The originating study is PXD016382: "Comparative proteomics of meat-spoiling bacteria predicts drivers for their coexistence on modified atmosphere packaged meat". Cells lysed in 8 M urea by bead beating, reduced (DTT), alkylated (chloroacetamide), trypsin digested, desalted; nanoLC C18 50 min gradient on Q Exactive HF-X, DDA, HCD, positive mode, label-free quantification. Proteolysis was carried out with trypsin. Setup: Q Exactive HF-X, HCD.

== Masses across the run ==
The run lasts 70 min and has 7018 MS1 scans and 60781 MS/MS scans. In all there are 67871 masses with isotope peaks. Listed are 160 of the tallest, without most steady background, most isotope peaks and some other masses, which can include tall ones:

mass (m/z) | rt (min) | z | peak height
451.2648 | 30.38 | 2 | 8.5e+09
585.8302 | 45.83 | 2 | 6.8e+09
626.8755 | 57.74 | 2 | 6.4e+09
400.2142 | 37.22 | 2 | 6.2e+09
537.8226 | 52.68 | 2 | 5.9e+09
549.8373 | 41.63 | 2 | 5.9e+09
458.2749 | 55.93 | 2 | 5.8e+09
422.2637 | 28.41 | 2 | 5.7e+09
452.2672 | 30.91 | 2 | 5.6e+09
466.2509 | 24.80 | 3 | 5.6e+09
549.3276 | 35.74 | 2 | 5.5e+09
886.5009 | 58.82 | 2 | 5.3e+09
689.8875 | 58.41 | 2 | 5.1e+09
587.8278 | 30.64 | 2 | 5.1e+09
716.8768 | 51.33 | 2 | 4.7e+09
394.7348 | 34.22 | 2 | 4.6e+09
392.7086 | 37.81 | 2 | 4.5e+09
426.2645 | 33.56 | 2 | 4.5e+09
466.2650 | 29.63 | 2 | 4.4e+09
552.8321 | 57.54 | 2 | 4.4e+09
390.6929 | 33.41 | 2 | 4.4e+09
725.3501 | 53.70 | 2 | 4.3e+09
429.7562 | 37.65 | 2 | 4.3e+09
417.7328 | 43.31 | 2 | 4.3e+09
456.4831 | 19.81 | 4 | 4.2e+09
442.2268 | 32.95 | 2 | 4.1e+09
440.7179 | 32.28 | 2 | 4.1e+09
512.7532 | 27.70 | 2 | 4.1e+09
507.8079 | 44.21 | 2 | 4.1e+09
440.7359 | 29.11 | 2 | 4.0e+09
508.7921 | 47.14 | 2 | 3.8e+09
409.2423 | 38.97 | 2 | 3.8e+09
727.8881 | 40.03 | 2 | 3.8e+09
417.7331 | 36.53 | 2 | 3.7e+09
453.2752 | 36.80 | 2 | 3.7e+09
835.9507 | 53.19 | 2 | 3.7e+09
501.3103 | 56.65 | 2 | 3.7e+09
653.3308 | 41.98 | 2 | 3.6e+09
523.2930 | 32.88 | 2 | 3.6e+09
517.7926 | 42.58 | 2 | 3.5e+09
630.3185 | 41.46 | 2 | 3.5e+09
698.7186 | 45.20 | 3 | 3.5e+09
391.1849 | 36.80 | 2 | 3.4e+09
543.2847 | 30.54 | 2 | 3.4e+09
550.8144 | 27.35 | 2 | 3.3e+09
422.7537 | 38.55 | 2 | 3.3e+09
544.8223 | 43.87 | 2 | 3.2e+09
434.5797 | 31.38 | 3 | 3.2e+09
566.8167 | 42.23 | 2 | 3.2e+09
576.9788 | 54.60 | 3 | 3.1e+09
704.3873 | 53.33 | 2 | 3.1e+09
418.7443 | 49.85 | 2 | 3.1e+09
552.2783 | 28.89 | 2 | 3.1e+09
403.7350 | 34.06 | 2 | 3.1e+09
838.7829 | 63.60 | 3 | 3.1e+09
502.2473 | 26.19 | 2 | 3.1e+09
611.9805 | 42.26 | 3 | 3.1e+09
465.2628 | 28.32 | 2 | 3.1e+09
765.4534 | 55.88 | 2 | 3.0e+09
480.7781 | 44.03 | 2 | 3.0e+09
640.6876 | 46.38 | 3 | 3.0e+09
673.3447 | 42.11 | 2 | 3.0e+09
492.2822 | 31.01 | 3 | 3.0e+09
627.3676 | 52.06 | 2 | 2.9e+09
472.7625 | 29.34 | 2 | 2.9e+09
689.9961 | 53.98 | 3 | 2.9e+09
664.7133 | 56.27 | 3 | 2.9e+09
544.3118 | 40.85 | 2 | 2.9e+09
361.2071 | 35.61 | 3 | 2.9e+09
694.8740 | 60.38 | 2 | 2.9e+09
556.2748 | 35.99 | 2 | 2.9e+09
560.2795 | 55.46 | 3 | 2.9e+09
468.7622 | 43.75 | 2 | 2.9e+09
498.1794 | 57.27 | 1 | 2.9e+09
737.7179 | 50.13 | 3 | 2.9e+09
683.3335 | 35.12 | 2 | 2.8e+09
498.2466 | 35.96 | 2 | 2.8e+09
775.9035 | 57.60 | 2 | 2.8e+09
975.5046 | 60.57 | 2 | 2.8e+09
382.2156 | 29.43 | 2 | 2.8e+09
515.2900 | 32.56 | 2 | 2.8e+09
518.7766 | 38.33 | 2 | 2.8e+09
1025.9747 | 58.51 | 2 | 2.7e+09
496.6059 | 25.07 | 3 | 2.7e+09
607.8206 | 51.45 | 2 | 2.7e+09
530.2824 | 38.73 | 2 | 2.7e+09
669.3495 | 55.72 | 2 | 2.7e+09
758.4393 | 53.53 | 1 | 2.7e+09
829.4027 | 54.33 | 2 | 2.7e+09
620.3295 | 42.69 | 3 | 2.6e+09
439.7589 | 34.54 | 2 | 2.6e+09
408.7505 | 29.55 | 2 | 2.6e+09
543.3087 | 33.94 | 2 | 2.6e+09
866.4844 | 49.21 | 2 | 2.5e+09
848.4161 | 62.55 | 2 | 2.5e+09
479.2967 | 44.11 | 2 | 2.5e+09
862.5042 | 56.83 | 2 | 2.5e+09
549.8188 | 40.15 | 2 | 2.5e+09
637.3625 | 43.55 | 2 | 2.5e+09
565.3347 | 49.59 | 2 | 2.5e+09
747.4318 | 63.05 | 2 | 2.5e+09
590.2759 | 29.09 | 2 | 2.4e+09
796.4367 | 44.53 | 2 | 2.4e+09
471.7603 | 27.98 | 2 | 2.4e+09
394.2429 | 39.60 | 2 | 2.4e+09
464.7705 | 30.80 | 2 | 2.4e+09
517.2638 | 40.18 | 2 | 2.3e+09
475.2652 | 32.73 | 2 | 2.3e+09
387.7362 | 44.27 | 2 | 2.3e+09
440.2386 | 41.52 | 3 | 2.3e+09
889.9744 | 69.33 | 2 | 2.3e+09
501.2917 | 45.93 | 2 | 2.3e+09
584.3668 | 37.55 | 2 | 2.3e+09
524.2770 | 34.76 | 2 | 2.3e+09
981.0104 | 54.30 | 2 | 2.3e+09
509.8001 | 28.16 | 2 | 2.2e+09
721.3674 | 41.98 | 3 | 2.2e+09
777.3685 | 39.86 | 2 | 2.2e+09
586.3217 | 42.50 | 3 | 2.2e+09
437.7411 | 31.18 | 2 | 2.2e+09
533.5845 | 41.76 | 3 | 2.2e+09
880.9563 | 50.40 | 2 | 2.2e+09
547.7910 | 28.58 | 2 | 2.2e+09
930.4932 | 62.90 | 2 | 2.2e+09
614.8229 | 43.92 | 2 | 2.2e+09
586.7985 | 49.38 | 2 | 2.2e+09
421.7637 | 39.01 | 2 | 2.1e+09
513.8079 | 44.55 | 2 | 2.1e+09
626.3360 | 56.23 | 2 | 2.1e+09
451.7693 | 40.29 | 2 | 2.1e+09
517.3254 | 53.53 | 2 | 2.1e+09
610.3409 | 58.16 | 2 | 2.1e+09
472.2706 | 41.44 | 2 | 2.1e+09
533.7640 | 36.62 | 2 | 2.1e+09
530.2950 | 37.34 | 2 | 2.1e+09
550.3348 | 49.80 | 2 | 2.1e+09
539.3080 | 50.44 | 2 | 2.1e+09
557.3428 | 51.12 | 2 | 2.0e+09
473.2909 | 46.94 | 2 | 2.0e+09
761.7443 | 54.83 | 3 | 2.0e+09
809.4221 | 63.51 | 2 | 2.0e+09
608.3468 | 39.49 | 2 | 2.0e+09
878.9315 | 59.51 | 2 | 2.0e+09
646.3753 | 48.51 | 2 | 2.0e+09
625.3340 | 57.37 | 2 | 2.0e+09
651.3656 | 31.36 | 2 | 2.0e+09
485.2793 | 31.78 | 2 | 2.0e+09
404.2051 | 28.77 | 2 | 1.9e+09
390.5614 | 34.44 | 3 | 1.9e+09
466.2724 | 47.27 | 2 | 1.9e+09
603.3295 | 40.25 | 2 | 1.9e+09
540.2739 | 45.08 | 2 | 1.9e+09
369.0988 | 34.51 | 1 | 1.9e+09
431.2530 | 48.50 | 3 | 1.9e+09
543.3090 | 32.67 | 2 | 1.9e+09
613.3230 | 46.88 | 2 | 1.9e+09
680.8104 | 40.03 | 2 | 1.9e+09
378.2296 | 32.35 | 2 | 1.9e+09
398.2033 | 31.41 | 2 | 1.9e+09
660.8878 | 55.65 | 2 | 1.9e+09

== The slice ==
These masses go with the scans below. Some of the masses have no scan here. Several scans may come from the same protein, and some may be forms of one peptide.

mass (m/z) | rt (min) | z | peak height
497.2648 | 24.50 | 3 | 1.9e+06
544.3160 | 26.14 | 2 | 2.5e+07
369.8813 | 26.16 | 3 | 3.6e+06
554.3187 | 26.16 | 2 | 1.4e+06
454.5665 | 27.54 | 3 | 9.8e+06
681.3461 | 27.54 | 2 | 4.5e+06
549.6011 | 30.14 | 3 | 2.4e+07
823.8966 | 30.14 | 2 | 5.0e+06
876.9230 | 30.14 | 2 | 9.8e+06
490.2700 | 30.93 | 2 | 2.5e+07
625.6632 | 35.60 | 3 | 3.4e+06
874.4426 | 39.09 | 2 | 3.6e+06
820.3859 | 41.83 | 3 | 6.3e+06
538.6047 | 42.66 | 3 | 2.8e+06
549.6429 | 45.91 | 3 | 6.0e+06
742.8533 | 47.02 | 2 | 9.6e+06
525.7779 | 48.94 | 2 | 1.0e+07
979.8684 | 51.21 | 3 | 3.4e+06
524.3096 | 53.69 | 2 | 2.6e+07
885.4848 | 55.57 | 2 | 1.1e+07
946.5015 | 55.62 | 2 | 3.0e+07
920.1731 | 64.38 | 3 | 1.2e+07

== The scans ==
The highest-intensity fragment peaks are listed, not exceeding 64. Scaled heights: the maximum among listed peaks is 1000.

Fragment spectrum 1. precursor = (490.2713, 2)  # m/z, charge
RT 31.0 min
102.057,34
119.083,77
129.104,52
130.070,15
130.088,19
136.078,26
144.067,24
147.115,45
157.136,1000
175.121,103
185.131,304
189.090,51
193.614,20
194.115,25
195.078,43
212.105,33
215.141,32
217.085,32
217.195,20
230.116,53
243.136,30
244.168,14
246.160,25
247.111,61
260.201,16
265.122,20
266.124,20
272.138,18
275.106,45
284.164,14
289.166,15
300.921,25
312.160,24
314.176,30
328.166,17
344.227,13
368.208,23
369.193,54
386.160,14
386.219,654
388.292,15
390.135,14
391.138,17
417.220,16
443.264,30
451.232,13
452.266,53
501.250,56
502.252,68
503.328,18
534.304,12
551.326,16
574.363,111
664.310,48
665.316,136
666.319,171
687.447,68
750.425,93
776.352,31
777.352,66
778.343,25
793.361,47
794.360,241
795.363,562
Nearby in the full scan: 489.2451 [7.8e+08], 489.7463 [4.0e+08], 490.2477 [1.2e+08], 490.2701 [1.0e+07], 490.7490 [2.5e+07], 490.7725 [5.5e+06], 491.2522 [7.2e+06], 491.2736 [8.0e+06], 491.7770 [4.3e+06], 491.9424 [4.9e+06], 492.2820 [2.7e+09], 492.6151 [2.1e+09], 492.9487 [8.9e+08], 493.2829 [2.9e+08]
Assignments: {"147.115": "y1 +K", "260.201": "y2 +L", "551.326": "y4 +QY", "750.425": "y6 +AQ", "230.116": "b2 +TQ", "129.104": "y1-H2O", "130.088": "y1-NH3", "534.304": "y4-NH3", "212.105": "b2-H2O", "136.078": "immonium Y"}
Candidates:
1) TQAQQYLK, 90%
Source protein: Peptide ABC transporter substrate-binding protein (KII88_08875, A0AB35G295)
Probable second peptide in the scan: AIEYDPNR/2 at m/z 489.24, with y1 175.121, b2 185.131, y2 289.166, b3 314.176, y3 386.219, y4 501.250, y5 664.310, y6 793.361

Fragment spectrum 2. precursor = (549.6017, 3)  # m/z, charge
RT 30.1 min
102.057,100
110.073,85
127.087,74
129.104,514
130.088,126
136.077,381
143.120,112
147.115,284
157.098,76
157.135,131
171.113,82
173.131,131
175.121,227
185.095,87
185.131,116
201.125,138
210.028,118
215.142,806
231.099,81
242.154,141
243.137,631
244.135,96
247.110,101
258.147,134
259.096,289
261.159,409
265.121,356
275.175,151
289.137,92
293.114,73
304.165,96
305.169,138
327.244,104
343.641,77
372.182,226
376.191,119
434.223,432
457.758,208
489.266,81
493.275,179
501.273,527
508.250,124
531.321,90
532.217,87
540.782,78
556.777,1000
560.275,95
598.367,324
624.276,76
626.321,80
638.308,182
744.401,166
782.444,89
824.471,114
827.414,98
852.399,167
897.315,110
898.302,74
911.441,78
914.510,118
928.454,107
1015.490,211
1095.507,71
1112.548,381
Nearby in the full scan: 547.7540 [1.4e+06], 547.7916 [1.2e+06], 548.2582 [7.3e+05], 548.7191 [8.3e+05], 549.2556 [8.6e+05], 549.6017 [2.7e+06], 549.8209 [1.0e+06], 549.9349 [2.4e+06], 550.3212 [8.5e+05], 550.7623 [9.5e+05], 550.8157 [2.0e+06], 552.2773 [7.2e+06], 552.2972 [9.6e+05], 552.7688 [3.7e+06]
Assignments: {"147.115": "y1 +K", "261.159": "y2 +N", "376.191": "y3 +D", "489.266": "y4 +I", "827.414": "y7 +SNH", "928.454": "y8 +T", "1015.490": "y9 +S", "508.250": "y9++", "1112.548": "y10 +P", "556.777": "y10++", "638.308": "y11++ +Y", "243.137": "b2 +IE", "372.182": "b3 +E", "129.104": "y1-H2O", "130.088": "y1-NH3", "244.135": "y2-NH3", "911.441": "y8-NH3", "1095.507": "y10-NH3", "215.142": "a2", "157.098": "int(PS-CO)", "185.095": "int(PS)", "231.099": "int(EE-CO)", "259.096": "int(EE)", "265.121": "int(EY-CO)", "293.114": "int(EY)", "624.276": "int(PSTSNH)", "102.057": "immonium E", "110.073": "immonium H", "136.077": "immonium Y"}
Candidates:
1) IEEYPSTSNHIDNK, 99%
Source protein: Uncharacterized protein (KII88_07890, A0AB35G0X0)
Probable second peptide in the scan: LAGIKDPEQK/2 at m/z 549.82, with b2 185.131, b3 242.154, y2 275.175, y4 501.273, b6 598.367, y6 744.401, y8 914.510

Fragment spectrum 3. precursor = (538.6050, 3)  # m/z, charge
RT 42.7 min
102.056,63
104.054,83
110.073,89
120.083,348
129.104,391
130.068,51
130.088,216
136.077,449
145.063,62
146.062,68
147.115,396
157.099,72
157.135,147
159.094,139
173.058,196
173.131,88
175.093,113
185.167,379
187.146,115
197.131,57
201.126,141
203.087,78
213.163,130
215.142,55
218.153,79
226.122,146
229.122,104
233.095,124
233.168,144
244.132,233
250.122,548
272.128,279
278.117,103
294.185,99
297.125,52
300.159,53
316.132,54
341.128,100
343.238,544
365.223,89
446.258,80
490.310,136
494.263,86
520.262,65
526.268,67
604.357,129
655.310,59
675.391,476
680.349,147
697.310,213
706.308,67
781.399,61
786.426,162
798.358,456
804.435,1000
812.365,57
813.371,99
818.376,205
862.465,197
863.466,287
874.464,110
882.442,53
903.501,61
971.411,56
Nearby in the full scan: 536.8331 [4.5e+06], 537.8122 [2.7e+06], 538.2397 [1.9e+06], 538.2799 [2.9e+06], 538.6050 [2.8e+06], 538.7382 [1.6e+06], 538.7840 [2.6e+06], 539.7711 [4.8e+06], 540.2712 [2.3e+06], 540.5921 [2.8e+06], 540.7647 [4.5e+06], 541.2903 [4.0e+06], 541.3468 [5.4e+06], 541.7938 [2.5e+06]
Assignments: {"147.115": "y1 +K", "218.153": "y2 +A", "365.223": "y3 +F", "494.263": "y4 +E", "680.349": "y5 +W", "781.399": "y6 +T", "882.442": "y7 +T", "129.104": "y1-H2O", "130.088": "y1-NH3", "201.126": "y2-NH3", "102.056": "immonium E", "120.083": "immonium F", "159.094": "immonium W"}
Candidates:
1) KWNQSSTTWEFAK isolated at M+1, 98%
Source protein: Peptide ABC transporter substrate-binding protein (KII88_08875, A0AB35G295)

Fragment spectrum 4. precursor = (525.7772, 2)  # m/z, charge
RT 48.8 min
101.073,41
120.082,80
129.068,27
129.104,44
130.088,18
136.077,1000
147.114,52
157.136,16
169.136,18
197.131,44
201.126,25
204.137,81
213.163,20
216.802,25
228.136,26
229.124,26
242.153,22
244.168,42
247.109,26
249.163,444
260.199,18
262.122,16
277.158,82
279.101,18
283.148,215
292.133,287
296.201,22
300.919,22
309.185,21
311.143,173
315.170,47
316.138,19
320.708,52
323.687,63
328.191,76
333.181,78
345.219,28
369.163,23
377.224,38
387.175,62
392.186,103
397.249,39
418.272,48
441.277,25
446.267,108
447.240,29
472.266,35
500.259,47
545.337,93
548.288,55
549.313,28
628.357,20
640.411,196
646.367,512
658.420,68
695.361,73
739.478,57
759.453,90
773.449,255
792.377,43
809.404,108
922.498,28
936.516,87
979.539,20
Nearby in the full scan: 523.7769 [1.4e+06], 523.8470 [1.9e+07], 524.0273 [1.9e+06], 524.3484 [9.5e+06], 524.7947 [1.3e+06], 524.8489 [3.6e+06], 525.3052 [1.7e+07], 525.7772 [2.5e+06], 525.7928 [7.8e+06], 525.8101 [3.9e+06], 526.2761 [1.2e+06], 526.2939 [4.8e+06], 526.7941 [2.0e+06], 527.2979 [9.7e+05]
Assignments: {"147.114": "y1 +K", "447.240": "y3 +NW", "548.288": "y4 +T", "695.361": "y5 +F", "809.404": "y6 +N", "922.498": "y7 +I", "129.068": "b2 +GA", "242.153": "b3 +I", "129.104": "y1-H2O", "130.088": "y1-NH3", "792.377": "y6-NH3", "101.073": "a2", "120.082": "immonium F"}
Candidates:
1) GAINFTNWK, 90%
Source protein: Peptide ABC transporter substrate-binding protein (KII88_08875, A0AB35G295)
Probable second peptide in the scan: LYDIVLEGK/2 at m/z 525.30, with y2 204.137, b2 277.158, y3 333.181, b3 392.186, y4 446.267, y5 545.337, y6 658.420, y7 773.449, y8 936.516

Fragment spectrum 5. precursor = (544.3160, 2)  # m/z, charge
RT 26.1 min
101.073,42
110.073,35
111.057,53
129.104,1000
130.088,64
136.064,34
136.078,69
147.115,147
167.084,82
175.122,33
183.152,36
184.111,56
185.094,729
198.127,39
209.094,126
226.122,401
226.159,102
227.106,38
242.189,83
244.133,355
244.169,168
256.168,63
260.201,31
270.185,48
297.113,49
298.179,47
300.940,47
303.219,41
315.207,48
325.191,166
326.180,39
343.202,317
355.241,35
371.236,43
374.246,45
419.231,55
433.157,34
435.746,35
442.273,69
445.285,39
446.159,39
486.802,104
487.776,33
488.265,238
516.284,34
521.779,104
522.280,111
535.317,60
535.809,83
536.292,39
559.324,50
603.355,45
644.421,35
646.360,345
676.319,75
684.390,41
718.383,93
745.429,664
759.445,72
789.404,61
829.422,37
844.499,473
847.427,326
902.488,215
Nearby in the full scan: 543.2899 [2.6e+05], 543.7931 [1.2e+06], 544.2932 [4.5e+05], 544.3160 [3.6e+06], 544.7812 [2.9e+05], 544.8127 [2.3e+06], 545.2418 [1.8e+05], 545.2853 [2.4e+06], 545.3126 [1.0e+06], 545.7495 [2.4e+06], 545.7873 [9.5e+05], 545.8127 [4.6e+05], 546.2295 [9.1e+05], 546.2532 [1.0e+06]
Assignments: {"147.115": "y1 +K", "260.201": "y2 +L", "374.246": "y3 +N", "445.285": "y4 +A", "559.324": "y5 +N", "646.360": "y6 +S", "745.429": "y7 +V", "844.499": "y8 +V", "486.802": "y9++ +K", "244.133": "b2 +DK", "343.202": "b3 +V", "442.273": "b4 +V", "129.104": "y1-H2O", "130.088": "y1-NH3", "226.122": "b2-H2O", "227.106": "b2-NH3", "325.191": "b3-H2O", "315.207": "a3", "535.317": "precursor-H2O++", "535.809": "precursor-NH3++"}
Candidates:
1) DKVVSNANLK, 99%
Source protein: Peptide ABC transporter substrate-binding protein (KII88_08875, A0AB35G295)
Probable second peptide in the scan: LKEDAISNAK/2 at m/z 544.81, with b2 242.189, b3 371.236, y4 419.231, y6 603.355, y7 718.383, y8 847.427

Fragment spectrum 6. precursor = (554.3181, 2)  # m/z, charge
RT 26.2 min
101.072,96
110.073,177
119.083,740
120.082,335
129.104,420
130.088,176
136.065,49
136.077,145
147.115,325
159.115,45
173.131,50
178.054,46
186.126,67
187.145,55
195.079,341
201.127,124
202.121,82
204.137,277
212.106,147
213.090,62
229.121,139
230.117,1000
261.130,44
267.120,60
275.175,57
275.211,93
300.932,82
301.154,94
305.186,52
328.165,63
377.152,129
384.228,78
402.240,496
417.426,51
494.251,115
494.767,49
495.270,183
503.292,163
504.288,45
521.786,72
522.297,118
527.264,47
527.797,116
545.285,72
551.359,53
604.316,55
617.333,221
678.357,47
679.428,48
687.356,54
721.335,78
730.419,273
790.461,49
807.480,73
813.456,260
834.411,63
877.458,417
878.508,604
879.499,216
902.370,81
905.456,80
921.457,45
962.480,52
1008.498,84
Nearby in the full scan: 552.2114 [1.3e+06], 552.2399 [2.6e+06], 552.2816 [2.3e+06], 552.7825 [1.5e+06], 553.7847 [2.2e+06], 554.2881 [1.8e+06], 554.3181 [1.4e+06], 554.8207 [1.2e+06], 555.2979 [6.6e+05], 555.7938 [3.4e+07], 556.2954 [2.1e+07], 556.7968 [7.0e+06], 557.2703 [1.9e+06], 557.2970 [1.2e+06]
Compared with scan 1, the neutral mass is about 128.09 Da heavier. Shared peaks include that scan's b2 and y1. Moved by the same mass: scan 1's y4 to 679.428 (y5 here).
Assignments: {"147.115": "y1 +K", "275.211": "y2 +K", "551.359": "y4 +YL", "679.428": "y5 +Q", "807.480": "y6 +Q", "230.117": "b2 +TQ", "301.154": "b3 +A", "129.104": "y1-H2O", "130.088": "y1-NH3", "790.461": "y6-NH3", "212.106": "b2-H2O", "213.090": "b2-NH3", "202.121": "a2", "328.165": "int(QAQ)", "101.072": "immonium Q", "136.077": "immonium Y"}
Candidates:
1) TQAQQYLKK, 85%
2) other, 15%
Source protein: Peptide ABC transporter substrate-binding protein (KII88_08875, A0AB35G295)
Probable second peptide in the scan: TQM(ox)LNTPTGK/2 at m/z 553.79, with y2 204.137, y3 305.186, b3 377.152, y4 402.240, y5 503.292, y6 617.333, y7 730.419, y8 877.458

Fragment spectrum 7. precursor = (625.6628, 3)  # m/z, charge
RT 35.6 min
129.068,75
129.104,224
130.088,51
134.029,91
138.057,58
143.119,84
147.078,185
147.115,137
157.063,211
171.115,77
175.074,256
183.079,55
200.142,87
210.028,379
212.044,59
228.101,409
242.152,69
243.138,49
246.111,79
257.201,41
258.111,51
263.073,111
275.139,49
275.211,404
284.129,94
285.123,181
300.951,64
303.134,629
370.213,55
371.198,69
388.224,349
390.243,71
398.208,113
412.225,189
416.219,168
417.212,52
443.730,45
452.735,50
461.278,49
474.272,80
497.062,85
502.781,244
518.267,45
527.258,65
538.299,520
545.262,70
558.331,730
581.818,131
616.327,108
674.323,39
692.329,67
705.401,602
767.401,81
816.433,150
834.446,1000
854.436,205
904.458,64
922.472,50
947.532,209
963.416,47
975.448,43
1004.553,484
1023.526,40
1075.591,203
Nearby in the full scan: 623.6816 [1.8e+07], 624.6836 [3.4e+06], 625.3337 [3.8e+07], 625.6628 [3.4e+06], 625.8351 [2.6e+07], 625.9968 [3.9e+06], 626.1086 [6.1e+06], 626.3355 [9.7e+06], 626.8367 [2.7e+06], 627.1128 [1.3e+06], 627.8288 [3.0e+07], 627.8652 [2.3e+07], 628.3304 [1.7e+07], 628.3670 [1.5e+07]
Assignments: {"147.115": "y1 +K", "767.401": "y7", "854.436": "y8 +S", "922.472": "b9", "130.088": "y1-NH3", "275.139": "b2-NH3", "904.458": "b9-H2O", "452.735": "b9-H2O++"}
Candidates:
1) KYGQTAATTVSN(deam)GAYTIK, 45%
2) other, 55%
Source protein: Peptide ABC transporter substrate-binding protein (KII88_08875, A0AB35G295), if the peptide is right

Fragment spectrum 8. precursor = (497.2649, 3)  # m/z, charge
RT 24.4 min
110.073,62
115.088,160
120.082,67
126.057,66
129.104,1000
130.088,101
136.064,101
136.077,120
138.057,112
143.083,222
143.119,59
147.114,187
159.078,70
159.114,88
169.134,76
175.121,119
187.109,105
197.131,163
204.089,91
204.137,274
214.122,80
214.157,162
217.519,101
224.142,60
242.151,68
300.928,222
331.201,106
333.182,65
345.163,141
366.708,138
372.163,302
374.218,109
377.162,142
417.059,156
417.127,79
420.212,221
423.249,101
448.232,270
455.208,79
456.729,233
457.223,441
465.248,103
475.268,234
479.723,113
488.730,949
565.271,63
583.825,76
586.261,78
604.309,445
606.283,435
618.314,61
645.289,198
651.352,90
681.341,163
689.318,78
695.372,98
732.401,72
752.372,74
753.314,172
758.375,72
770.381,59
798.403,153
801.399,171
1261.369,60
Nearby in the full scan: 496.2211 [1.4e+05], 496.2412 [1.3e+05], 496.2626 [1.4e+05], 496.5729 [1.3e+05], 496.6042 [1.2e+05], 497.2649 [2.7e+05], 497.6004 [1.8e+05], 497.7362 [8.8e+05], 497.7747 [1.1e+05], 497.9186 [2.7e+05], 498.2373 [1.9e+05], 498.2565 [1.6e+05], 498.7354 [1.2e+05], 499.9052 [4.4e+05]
Assignments: {"175.121": "y1 +R", "374.218": "y4 +AAG", "475.268": "y5 +T", "604.309": "y6 +E", "732.401": "y7 +K", "366.708": "y7++", "423.249": "y8++ +I", "681.341": "y13++", "645.289": "b6", "758.375": "b7 +I"}
Candidates:
1) KTNADDIKETAAGR, 99%
Source protein: Peptide ABC transporter substrate-binding protein (KII88_08875, A0AB35G295)

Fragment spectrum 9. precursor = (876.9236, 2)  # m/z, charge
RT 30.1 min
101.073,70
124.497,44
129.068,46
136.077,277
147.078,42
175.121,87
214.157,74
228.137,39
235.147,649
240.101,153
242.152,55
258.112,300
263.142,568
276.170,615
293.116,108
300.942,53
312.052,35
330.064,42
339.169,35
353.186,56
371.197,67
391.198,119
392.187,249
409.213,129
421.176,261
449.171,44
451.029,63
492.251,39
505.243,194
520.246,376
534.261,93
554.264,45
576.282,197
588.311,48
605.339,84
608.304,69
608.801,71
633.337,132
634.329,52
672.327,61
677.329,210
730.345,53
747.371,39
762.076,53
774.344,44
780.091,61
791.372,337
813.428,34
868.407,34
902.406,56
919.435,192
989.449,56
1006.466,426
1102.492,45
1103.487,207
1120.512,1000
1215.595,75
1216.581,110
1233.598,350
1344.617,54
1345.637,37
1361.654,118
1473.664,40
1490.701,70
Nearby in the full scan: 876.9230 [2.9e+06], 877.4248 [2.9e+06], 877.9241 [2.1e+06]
Assignments: {"175.121": "y1 +R", "276.170": "y2 +T", "391.198": "y3 +D", "505.243": "y4 +N", "576.282": "y5 +A", "677.329": "y6 +T", "791.372": "y7 +N", "919.435": "y8 +Q", "1006.466": "y9 +S", "1120.512": "y10 +N", "1233.598": "y11 +I", "1361.654": "y12 +Q", "1490.701": "y13 +E", "263.142": "b2 +VY", "392.187": "b3 +E", "520.246": "b4 +Q", "633.337": "b5 +I", "747.371": "b6 +N", "774.344": "y7-NH3", "902.406": "y8-NH3", "989.449": "y9-NH3", "1102.492": "y10-H2O", "1103.487": "y10-NH3", "1215.595": "y11-H2O", "1216.581": "y11-NH3", "672.327": "y12-H2O++", "1473.664": "y13-NH3", "730.345": "b6-NH3", "235.147": "a2", "492.251": "a4", "605.339": "a5", "868.407": "precursor-NH3++", "214.157": "int(QI-CO)", "228.137": "int(IN)", "240.101": "int(EQ-H2O)", "242.152": "int(QI)", "258.112": "int(EQ)", "293.116": "int(YE)", "353.186": "int(EQI-H2O)", "371.197": "int(EQI)", "421.176": "int(YEQ)", "534.261": "int(YEQI)", "101.073": "immonium Q", "136.077": "immonium Y"}
Candidates:
1) VYEQINSQNTANDTR, 99%
Source protein: Peptide ABC transporter substrate-binding protein (KII88_08875, A0AB35G295)

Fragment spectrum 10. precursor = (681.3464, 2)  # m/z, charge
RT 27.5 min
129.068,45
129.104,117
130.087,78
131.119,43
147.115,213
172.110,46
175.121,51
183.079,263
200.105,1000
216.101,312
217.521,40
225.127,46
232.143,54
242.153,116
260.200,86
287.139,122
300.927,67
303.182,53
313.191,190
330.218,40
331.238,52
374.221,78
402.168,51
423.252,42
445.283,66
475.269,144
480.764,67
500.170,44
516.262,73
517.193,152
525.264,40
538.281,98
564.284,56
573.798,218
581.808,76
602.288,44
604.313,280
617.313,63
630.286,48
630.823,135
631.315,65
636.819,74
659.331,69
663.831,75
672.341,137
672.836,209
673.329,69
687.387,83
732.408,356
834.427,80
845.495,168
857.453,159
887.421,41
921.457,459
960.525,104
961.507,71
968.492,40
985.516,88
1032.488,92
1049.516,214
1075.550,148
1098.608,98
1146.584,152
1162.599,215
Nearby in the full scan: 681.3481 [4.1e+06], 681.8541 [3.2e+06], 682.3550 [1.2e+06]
Against scan 8, this peptide measures about 128.09 Da lighter. Shared peaks include scan 8's y1, y4, y5, y6, y7 and y8++. Moved by the same mass: that scan's b6 to 517.193 (b5 here), b7 to 630.286 (b6 here).
Assignments: {"175.121": "y1 +R", "232.143": "y2 +G", "303.182": "y3 +A", "374.221": "y4 +A", "475.269": "y5 +T", "604.313": "y6 +E", "732.408": "y7 +K", "845.495": "y8 +I", "423.252": "y8++", "960.525": "y9 +D", "480.764": "y9++", "1075.550": "y10 +D", "538.281": "y10++", "1146.584": "y11 +A", "573.798": "y11++", "630.823": "y12++ +N", "216.101": "b2 +TN", "287.139": "b3 +A", "402.168": "b4 +D", "517.193": "b5 +D", "630.286": "b6 +I", "887.421": "b8 +KE", "500.170": "b5-NH3", "602.288": "a6", "672.341": "precursor-H2O++", "672.836": "precursor-NH3++", "200.105": "int(AAG)"}
Candidates:
1) TNADDIKETAAGR, 99%
Source protein: Peptide ABC transporter substrate-binding protein (KII88_08875, A0AB35G295)

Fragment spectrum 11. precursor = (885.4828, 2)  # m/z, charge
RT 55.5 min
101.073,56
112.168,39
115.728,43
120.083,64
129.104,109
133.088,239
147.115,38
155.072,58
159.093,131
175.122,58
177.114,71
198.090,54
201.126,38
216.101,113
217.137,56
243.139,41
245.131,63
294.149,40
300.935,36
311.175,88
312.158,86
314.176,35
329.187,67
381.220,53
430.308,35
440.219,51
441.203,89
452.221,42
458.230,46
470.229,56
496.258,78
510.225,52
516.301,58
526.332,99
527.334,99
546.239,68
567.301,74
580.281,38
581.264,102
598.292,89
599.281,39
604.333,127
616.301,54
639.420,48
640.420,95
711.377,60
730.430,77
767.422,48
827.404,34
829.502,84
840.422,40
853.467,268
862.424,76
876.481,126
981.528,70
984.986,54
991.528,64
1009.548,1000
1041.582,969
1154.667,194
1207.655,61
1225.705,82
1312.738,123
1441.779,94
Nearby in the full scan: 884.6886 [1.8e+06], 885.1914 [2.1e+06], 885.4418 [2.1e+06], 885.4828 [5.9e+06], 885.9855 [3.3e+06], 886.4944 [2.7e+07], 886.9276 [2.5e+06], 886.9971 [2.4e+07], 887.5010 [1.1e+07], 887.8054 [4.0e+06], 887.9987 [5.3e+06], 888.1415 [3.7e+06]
Assignments: {"175.122": "y1 +R", "516.301": "y4 +NLN", "730.430": "y6 +TI", "829.502": "y7 +V", "1041.582": "y9 +PD", "1154.667": "y10 +L", "1225.705": "y11 +A", "1312.738": "y12 +S", "1441.779": "y13 +E", "216.101": "b2 +QS", "329.187": "b3 +I", "458.230": "b4 +E", "616.301": "b6 +SA", "198.090": "b2-H2O", "311.175": "b3-H2O", "312.158": "b3-NH3", "440.219": "b4-H2O", "441.203": "b4-NH3", "598.292": "b6-H2O", "711.377": "b7-H2O", "101.073": "a1", "876.481": "precursor-H2O++", "201.126": "int(SI)", "243.139": "int(IE)"}
Candidates:
1) QSIESALPDVTINLNR, 99%
Source protein: Peptide ABC transporter substrate-binding protein (KII88_08875, A0AB35G295)

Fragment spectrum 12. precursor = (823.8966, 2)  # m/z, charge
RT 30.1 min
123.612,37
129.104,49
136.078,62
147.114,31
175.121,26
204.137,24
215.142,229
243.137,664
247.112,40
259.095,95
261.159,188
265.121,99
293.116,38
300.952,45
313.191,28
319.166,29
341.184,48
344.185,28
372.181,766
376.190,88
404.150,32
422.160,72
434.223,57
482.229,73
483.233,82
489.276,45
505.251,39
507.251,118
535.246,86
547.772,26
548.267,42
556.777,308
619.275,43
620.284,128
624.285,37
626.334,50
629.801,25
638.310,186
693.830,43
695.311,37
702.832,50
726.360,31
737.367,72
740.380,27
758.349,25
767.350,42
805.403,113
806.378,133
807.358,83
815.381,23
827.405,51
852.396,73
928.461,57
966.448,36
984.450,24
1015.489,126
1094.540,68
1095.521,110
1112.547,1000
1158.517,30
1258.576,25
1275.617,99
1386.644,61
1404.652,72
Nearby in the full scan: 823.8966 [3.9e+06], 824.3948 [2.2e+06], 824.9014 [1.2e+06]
Same neutral mass as scan 2, at another charge and at about the same time. Shared peaks include that scan's y3, y4, y7, y8, y9, y10, y10++ and y11++.
Assignments: {"147.114": "y1 +K", "261.159": "y2 +N", "376.190": "y3 +D", "489.276": "y4 +I", "626.334": "y5 +H", "740.380": "y6 +N", "827.405": "y7 +S", "928.461": "y8 +T", "1015.489": "y9 +S", "1112.547": "y10 +P", "556.777": "y10++", "1275.617": "y11 +Y", "638.310": "y11++", "1404.652": "y12 +E", "702.832": "y12++", "767.350": "y13++ +E", "243.137": "b2 +IE", "372.181": "b3 +E", "535.246": "b4 +Y", "1158.517": "b10", "1386.644": "b12 +ID", "129.104": "y1-H2O", "1094.540": "y10-H2O", "1095.521": "y10-NH3", "547.772": "y10-H2O++", "548.267": "y10-NH3++", "1258.576": "y11-NH3", "629.801": "y11-NH3++", "693.830": "y12-H2O++", "758.349": "y13-H2O++", "215.142": "a2", "344.185": "a3", "507.251": "a4", "815.381": "precursor-NH3++", "259.095": "int(EE)", "265.121": "int(EY-CO)", "293.116": "int(EY)", "404.150": "int(EEY-H2O)", "422.160": "int(EEY)", "624.285": "int(PSTSNH)", "136.078": "immonium Y"}
Candidates:
1) IEEYPSTSNHIDNK, 99%
Source protein: Uncharacterized protein (KII88_07890, A0AB35G0X0)

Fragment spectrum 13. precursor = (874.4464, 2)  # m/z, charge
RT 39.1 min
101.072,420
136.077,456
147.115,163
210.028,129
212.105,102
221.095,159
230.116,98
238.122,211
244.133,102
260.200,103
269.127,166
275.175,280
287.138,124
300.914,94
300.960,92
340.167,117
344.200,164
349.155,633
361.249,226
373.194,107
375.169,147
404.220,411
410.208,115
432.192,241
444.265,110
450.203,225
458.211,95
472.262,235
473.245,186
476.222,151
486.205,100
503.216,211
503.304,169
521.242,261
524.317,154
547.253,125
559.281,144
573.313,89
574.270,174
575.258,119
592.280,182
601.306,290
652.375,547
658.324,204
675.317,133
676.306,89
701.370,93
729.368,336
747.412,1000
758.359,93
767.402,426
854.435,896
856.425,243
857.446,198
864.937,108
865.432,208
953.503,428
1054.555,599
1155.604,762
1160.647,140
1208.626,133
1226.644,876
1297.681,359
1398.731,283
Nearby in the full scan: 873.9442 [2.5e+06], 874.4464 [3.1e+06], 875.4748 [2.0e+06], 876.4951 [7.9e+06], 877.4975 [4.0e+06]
Assignments: {"147.115": "y1 +K", "260.200": "y2 +I", "361.249": "y3 +T", "524.317": "y4 +Y", "652.375": "y6 +GA", "767.402": "y7 +N(deam)", "854.435": "y8 +S", "953.503": "y9 +V", "1054.555": "y10 +T", "1155.604": "y11 +T", "1226.644": "y12 +A", "1297.681": "y13 +A", "1398.731": "y14 +T", "221.095": "b2 +YG", "349.155": "b3 +Q", "450.203": "b4 +T", "521.242": "b5 +A", "592.280": "b6 +A", "1208.626": "y12-H2O", "432.192": "b4-H2O", "574.270": "b6-H2O", "575.258": "b6-NH3", "675.317": "b7-H2O", "676.306": "b7-NH3", "864.937": "precursor-H2O++", "865.432": "precursor-NH3++", "212.105": "int(QT-H2O)", "230.116": "int(QT)", "244.133": "int(TAA)", "269.127": "int(GQT-H2O)", "287.138": "int(GQT)", "101.072": "immonium Q", "136.077": "immonium Y"}
Candidates:
1) YGQTAATTVSN(deam)GAYTIK isolated at M+1, 90%
Source protein: Peptide ABC transporter substrate-binding protein (KII88_08875, A0AB35G295)

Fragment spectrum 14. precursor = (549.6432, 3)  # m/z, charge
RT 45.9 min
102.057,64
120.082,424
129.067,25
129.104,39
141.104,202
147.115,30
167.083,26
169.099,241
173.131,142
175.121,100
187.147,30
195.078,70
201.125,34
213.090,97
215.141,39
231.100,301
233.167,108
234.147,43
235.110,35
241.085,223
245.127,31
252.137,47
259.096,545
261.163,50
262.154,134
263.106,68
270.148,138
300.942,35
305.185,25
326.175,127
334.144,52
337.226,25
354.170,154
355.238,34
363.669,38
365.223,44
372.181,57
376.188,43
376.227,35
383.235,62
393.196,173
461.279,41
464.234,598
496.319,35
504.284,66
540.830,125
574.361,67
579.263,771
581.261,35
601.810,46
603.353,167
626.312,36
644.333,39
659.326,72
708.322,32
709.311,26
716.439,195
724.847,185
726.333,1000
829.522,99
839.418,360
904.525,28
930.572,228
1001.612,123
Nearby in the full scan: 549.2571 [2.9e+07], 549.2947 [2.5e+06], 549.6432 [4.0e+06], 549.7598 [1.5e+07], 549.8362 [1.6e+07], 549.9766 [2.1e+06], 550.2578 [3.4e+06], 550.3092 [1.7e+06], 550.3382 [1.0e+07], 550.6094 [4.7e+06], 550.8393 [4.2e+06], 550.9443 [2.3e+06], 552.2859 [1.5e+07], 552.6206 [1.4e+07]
Assignments: {"147.115": "y1 +K", "461.279": "y4 +SNL", "574.361": "y5 +L", "337.226": "y6++ +V", "904.525": "y9 +SGS", "644.333": "b6", "129.104": "y1-H2O", "326.175": "b3-NH3", "102.057": "immonium E"}
Candidates:
1) KVDEATVSGSVLSNLK, 90%
Source protein: Peptide ABC transporter substrate-binding protein (KII88_08875, A0AB35G295)
Probable second peptide in the scan: EEIFDAMSR/2 at m/z 549.26, with y1 175.121, b2 259.096, y2 262.154, b3 372.181, y3 393.196, y4 464.234, y5 579.263, y6 726.333, y7 839.418

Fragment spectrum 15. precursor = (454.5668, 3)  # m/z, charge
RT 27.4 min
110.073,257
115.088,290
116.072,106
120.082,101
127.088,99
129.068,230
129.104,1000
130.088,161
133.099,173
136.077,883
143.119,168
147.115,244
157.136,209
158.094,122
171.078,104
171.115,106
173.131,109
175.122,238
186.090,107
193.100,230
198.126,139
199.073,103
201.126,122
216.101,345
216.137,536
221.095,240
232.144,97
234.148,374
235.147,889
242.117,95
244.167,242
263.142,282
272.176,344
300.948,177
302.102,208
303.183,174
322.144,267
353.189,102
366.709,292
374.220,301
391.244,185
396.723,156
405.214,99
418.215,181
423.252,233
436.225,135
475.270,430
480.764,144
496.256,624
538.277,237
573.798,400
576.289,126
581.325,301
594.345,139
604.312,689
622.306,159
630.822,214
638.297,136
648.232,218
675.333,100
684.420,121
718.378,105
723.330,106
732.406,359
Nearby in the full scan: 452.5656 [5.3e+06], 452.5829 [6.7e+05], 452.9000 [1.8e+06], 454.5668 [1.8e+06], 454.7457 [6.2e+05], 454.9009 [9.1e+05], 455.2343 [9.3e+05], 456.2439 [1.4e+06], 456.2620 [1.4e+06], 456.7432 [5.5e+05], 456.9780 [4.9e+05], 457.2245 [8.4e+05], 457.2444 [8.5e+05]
Same neutral mass as scan 10, at another charge and at about the same time. Shared peaks include that scan's y5, y6, y7, y8++, y9++, y10++, y11++ and y12++.
Assignments: {"175.122": "y1 +R", "232.144": "y2 +G", "303.183": "y3 +A", "374.220": "y4 +A", "475.270": "y5 +T", "604.312": "y6 +E", "732.406": "y7 +K", "366.709": "y7++", "423.252": "y8++ +I", "480.764": "y9++ +D", "538.277": "y10++ +D", "573.798": "y11++ +A", "630.822": "y12++ +N", "216.101": "b2 +TN", "158.094": "y1-NH3", "622.306": "y12-NH3++", "199.073": "b2-NH3", "302.102": "int(ADD)"}
Candidates:
1) TNADDIKETAAGR, 99%
Source protein: Peptide ABC transporter substrate-binding protein (KII88_08875, A0AB35G295)

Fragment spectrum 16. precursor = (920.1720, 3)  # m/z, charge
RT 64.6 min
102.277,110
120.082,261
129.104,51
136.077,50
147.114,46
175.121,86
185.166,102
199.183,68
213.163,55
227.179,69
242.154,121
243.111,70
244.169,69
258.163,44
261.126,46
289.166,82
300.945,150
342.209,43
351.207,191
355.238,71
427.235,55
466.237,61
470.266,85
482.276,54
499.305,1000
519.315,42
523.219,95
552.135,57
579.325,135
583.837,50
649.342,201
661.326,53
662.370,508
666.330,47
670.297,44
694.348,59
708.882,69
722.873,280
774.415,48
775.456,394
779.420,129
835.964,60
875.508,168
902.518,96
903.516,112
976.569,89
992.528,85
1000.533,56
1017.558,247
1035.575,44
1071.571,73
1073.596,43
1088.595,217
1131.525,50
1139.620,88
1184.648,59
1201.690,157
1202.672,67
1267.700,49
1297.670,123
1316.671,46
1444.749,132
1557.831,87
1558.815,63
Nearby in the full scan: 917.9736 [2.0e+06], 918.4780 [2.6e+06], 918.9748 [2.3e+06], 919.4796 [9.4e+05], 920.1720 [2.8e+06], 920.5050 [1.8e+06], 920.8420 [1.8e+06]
Assignments: {"175.121": "y1 +R", "289.166": "y2 +N", "499.305": "y4 +PI", "662.370": "y5 +Y", "903.516": "y7 +QL", "1017.558": "y8 +N", "1088.595": "y9 +A", "1201.690": "y10 +L", "242.154": "b2 +IQ", "355.238": "b3 +L", "579.325": "b5 +SH", "775.456": "b7 +PV", "1035.575": "b9 +PY", "1297.670": "b11 +FD", "649.342": "b11++", "1444.749": "b12 +F", "722.873": "b12++", "1557.831": "b13 +I", "779.420": "b13++", "835.964": "b14++ +L", "992.528": "b17++ +ANQ", "482.276": "y4-NH3", "1000.533": "y8-NH3", "1071.571": "y9-NH3", "1184.648": "y10-NH3", "199.183": "int(IL-CO)", "227.179": "int(IL)", "243.111": "int(NQ)", "261.126": "int(PY)", "427.235": "int(LANQ)", "670.297": "int(PYFDF)", "120.082": "immonium F", "136.077": "immonium Y"}
Candidates:
1) IQLSHPVPYFDFILANQLYPINR, 99%
Source protein: Peptide ABC transporter substrate-binding protein (KII88_08875, A0AB35G295)

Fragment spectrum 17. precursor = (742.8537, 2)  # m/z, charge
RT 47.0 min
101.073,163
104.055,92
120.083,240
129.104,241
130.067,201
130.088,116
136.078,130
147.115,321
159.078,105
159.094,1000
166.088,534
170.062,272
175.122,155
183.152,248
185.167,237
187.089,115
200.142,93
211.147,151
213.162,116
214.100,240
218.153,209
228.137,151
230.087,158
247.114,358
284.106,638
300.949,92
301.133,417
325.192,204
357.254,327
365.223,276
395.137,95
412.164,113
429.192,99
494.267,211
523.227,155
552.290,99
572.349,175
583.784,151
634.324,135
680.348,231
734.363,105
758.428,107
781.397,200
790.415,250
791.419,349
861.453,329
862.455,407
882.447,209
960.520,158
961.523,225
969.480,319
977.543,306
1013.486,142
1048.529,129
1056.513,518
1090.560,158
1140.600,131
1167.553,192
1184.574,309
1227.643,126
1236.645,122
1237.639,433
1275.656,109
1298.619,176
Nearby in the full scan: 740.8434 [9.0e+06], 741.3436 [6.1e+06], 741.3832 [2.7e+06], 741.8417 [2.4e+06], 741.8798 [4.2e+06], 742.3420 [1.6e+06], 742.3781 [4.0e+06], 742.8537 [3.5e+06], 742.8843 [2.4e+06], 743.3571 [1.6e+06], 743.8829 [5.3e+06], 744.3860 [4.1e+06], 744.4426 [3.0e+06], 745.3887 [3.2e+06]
Assignments: {"147.115": "y1 +K", "218.153": "y2 +A", "365.223": "y3 +F", "494.267": "y4 +E", "680.348": "y5 +W", "781.397": "y6 +T", "882.447": "y7 +T", "969.480": "y8 +S", "1056.513": "y9 +S", "1184.574": "y10 +Q", "1298.619": "y11 +N", "301.133": "b2 +WN", "429.192": "b3 +Q", "129.104": "y1-H2O", "130.088": "y1-NH3", "200.142": "y2-H2O", "1167.553": "y10-NH3", "583.784": "y10-H2O++", "284.106": "b2-NH3", "412.164": "b3-NH3", "101.073": "immonium Q", "120.083": "immonium F", "159.094": "immonium W"}
Candidates:
1) WNQSSTTWEFAK, 99%
Source protein: Peptide ABC transporter substrate-binding protein (KII88_08875, A0AB35G295)
Probable second peptide in the scan: VM(ox)FEVAGVSEATAR/2 at m/z 741.88, with y1 175.122, b2 247.114, b4 523.227, y6 634.324, y8 790.415, y9 861.453, y10 960.520, y12 1236.645

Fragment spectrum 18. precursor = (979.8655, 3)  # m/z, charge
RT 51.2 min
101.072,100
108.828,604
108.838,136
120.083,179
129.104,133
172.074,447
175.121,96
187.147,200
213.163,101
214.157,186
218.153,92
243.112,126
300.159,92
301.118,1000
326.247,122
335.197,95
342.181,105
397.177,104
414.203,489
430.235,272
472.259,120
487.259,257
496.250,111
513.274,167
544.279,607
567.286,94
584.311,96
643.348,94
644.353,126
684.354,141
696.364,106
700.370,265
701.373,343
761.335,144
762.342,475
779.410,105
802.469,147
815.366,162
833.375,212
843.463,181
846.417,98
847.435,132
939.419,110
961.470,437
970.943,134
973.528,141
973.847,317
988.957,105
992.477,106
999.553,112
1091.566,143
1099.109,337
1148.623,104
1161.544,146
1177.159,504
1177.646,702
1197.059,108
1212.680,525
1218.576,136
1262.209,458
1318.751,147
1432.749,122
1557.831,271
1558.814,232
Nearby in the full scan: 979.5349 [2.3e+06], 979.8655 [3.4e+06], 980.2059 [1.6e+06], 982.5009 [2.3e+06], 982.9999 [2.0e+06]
Assignments: {"175.121": "y1 +R", "802.469": "y6", "1557.831": "y13", "779.410": "y13++", "843.463": "y14++ +K", "999.553": "y17++ +NVV", "1099.109": "y19++ +AQ", "1148.623": "y20++ +V", "1177.159": "y21++ +G", "1212.680": "y22++ +A", "1262.209": "y23++ +V", "1318.751": "y24++ +I", "172.074": "b2 +NG", "301.118": "b3 +E", "414.203": "b4 +I", "513.274": "b5 +V", "584.311": "b6 +A", "397.177": "b4-NH3", "496.250": "b5-NH3", "567.286": "b6-NH3", "973.528": "precursor-H2O+++", "973.847": "precursor-NH3+++", "300.159": "int(GEI)", "342.181": "int(QNV)", "101.072": "immonium Q"}
Candidates:
1) NGEIVAGVAQNVVKPTENNTVYTLHLR isolated at M+1, 90%
Source protein: Peptide ABC transporter substrate-binding protein (KII88_08875, A0AB35G295)

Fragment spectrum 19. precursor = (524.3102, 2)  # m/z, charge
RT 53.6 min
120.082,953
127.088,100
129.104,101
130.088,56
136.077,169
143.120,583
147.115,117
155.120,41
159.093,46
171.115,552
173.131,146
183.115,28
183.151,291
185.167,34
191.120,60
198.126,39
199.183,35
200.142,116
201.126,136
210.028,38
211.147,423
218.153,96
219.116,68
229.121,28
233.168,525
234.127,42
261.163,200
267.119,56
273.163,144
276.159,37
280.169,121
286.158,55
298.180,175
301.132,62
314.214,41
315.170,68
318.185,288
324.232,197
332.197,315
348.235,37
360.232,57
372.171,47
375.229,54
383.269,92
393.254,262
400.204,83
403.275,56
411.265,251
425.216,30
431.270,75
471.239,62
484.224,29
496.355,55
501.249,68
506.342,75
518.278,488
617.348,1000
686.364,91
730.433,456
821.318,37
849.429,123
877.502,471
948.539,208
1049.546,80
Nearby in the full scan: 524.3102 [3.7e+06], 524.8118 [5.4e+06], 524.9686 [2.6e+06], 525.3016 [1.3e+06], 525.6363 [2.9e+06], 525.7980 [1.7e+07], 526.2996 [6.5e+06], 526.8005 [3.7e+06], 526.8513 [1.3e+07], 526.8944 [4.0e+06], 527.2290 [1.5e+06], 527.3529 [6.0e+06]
Assignments: {"147.115": "y1 +K", "218.153": "y2 +A", "332.197": "y3 +N", "518.278": "y4 +W", "617.348": "y5 +V", "730.433": "y6 +I", "877.502": "y7 +F", "948.539": "y8 +A", "171.115": "b2 +VA", "318.185": "b3 +F", "431.270": "b4 +I", "129.104": "y1-H2O", "130.088": "y1-NH3", "200.142": "y2-H2O", "201.126": "y2-NH3", "315.170": "y3-NH3", "501.249": "y4-NH3", "143.120": "a2", "403.275": "a4", "191.120": "int(AF-CO)", "219.116": "int(AF)", "233.168": "int(FI-CO)", "261.163": "int(FI)", "286.158": "int(VW)", "301.132": "int(WN)", "360.232": "int(FIV)", "372.171": "int(WNA)", "400.204": "int(VWN)", "471.239": "int(VWNA)", "120.082": "immonium F", "159.093": "immonium W"}
Candidates:
1) VAFIVWNAK, 99%
Source protein: Peptide ABC transporter substrate-binding protein (KII88_08875, A0AB35G295)

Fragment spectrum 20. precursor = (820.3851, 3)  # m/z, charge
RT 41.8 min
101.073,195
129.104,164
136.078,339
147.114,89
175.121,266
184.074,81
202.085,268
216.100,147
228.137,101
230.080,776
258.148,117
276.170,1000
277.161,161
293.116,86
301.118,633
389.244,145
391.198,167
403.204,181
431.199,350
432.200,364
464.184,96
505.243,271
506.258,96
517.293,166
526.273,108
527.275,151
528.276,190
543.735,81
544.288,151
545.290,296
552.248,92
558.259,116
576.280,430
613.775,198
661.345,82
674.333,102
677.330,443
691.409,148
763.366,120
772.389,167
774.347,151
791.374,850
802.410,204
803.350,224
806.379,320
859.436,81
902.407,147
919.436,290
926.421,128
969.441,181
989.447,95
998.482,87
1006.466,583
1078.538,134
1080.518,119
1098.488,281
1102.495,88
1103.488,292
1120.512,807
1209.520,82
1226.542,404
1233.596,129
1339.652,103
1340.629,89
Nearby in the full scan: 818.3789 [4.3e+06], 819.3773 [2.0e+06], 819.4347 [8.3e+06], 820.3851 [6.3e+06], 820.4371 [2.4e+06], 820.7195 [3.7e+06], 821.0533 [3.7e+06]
Against scan 9, this peptide measures about 706.30 Da heavier. Recurring here: scan 9's y4, y5, y6, y7, y8, y9, y10 and y11. Moved by the same mass: that scan's b2 to 969.441 (b8 here), b3 to 1098.488 (b9 here), b4 to 1226.542 (b10 here).
Assignments: {"175.121": "y1 +R", "276.170": "y2 +T", "391.198": "y3 +D", "505.243": "y4 +N", "576.280": "y5 +A", "677.330": "y6 +T", "791.374": "y7 +N", "919.436": "y8 +Q", "1006.466": "y9 +S", "1120.512": "y10 +N", "1233.596": "y11 +I", "998.482": "y17++", "230.080": "b2 +ND", "301.118": "b3 +A", "464.184": "b4 +Y", "806.379": "b7 +DKV", "969.441": "b8 +Y", "1098.488": "b9 +E", "1226.542": "b10 +Q", "613.775": "b10++", "774.347": "y7-NH3", "902.407": "y8-NH3", "989.447": "y9-NH3", "1102.495": "y10-H2O", "1103.488": "y10-NH3", "552.248": "y10-NH3++", "1209.520": "b10-NH3", "202.085": "a2", "216.100": "int(SQ)", "228.137": "int(IN)", "293.116": "int(YE)", "101.073": "immonium Q", "136.078": "immonium Y"}
Candidates:
1) NDAYDKVYEQINSQNTANDTR, 99%
Source protein: Peptide ABC transporter substrate-binding protein (KII88_08875, A0AB35G295)

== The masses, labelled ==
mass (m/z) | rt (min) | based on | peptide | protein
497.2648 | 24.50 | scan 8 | KTNADDIKETAAGR | Peptide ABC transporter substrate-binding protein (A0AB35G295)
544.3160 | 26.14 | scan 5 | DKVVSNANLK | Peptide ABC transporter substrate-binding protein (A0AB35G295)
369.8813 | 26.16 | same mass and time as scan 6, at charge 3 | TQAQQYLKK | Peptide ABC transporter substrate-binding protein (A0AB35G295)
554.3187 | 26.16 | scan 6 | TQAQQYLKK | Peptide ABC transporter substrate-binding protein (A0AB35G295)
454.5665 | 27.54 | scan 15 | TNADDIKETAAGR | Peptide ABC transporter substrate-binding protein (A0AB35G295)
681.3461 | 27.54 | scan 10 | TNADDIKETAAGR | Peptide ABC transporter substrate-binding protein (A0AB35G295)
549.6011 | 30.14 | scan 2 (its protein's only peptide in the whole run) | IEEYPSTSNHIDNK | Uncharacterized protein (A0AB35G0X0) (rests on one peptide)
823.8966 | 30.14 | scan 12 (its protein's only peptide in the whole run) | IEEYPSTSNHIDNK | Uncharacterized protein (A0AB35G0X0) (rests on one peptide)
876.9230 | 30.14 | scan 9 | VYEQINSQNTANDTR | Peptide ABC transporter substrate-binding protein (A0AB35G295)
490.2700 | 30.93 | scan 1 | TQAQQYLK | Peptide ABC transporter substrate-binding protein (A0AB35G295)
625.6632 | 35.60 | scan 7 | KYGQTAATTVSN(deam)GAYTIK (only a guess) | Peptide ABC transporter substrate-binding protein (A0AB35G295), if the peptide is right
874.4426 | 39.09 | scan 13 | YGQTAATTVSN(deam)GAYTIK isolated at M+1 | Peptide ABC transporter substrate-binding protein (A0AB35G295)
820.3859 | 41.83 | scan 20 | NDAYDKVYEQINSQNTANDTR | Peptide ABC transporter substrate-binding protein (A0AB35G295)
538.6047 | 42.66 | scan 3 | KWNQSSTTWEFAK isolated at M+1 | Peptide ABC transporter substrate-binding protein (A0AB35G295)
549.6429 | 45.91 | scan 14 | KVDEATVSGSVLSNLK | Peptide ABC transporter substrate-binding protein (A0AB35G295)
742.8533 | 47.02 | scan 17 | WNQSSTTWEFAK | Peptide ABC transporter substrate-binding protein (A0AB35G295)
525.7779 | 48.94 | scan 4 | GAINFTNWK | Peptide ABC transporter substrate-binding protein (A0AB35G295)
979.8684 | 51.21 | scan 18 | NGEIVAGVAQNVVKPTENNTVYTLHLR isolated at M+1 | Peptide ABC transporter substrate-binding protein (A0AB35G295)
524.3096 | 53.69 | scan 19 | VAFIVWNAK | Peptide ABC transporter substrate-binding protein (A0AB35G295)
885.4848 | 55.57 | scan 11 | QSIESALPDVTINLNR | Peptide ABC transporter substrate-binding protein (A0AB35G295)
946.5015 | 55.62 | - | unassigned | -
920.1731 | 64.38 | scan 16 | IQLSHPVPYFDFILANQLYPINR | Peptide ABC transporter substrate-binding protein (A0AB35G295)

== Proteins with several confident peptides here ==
- Scans 1, 3, 4, 5, 6, 8, 9, 10, 11, 13, 14, 15, 16, 17, 18, 19 and 20: 16 peptides of Peptide ABC transporter substrate-binding protein (KII88_08875, A0AB35G295). These scans cover residues 72-98, 165-187, 197-226, 260-308, 359-367, 398-413 and 453-482 of its 532 residues. Scan 7 may belong here too.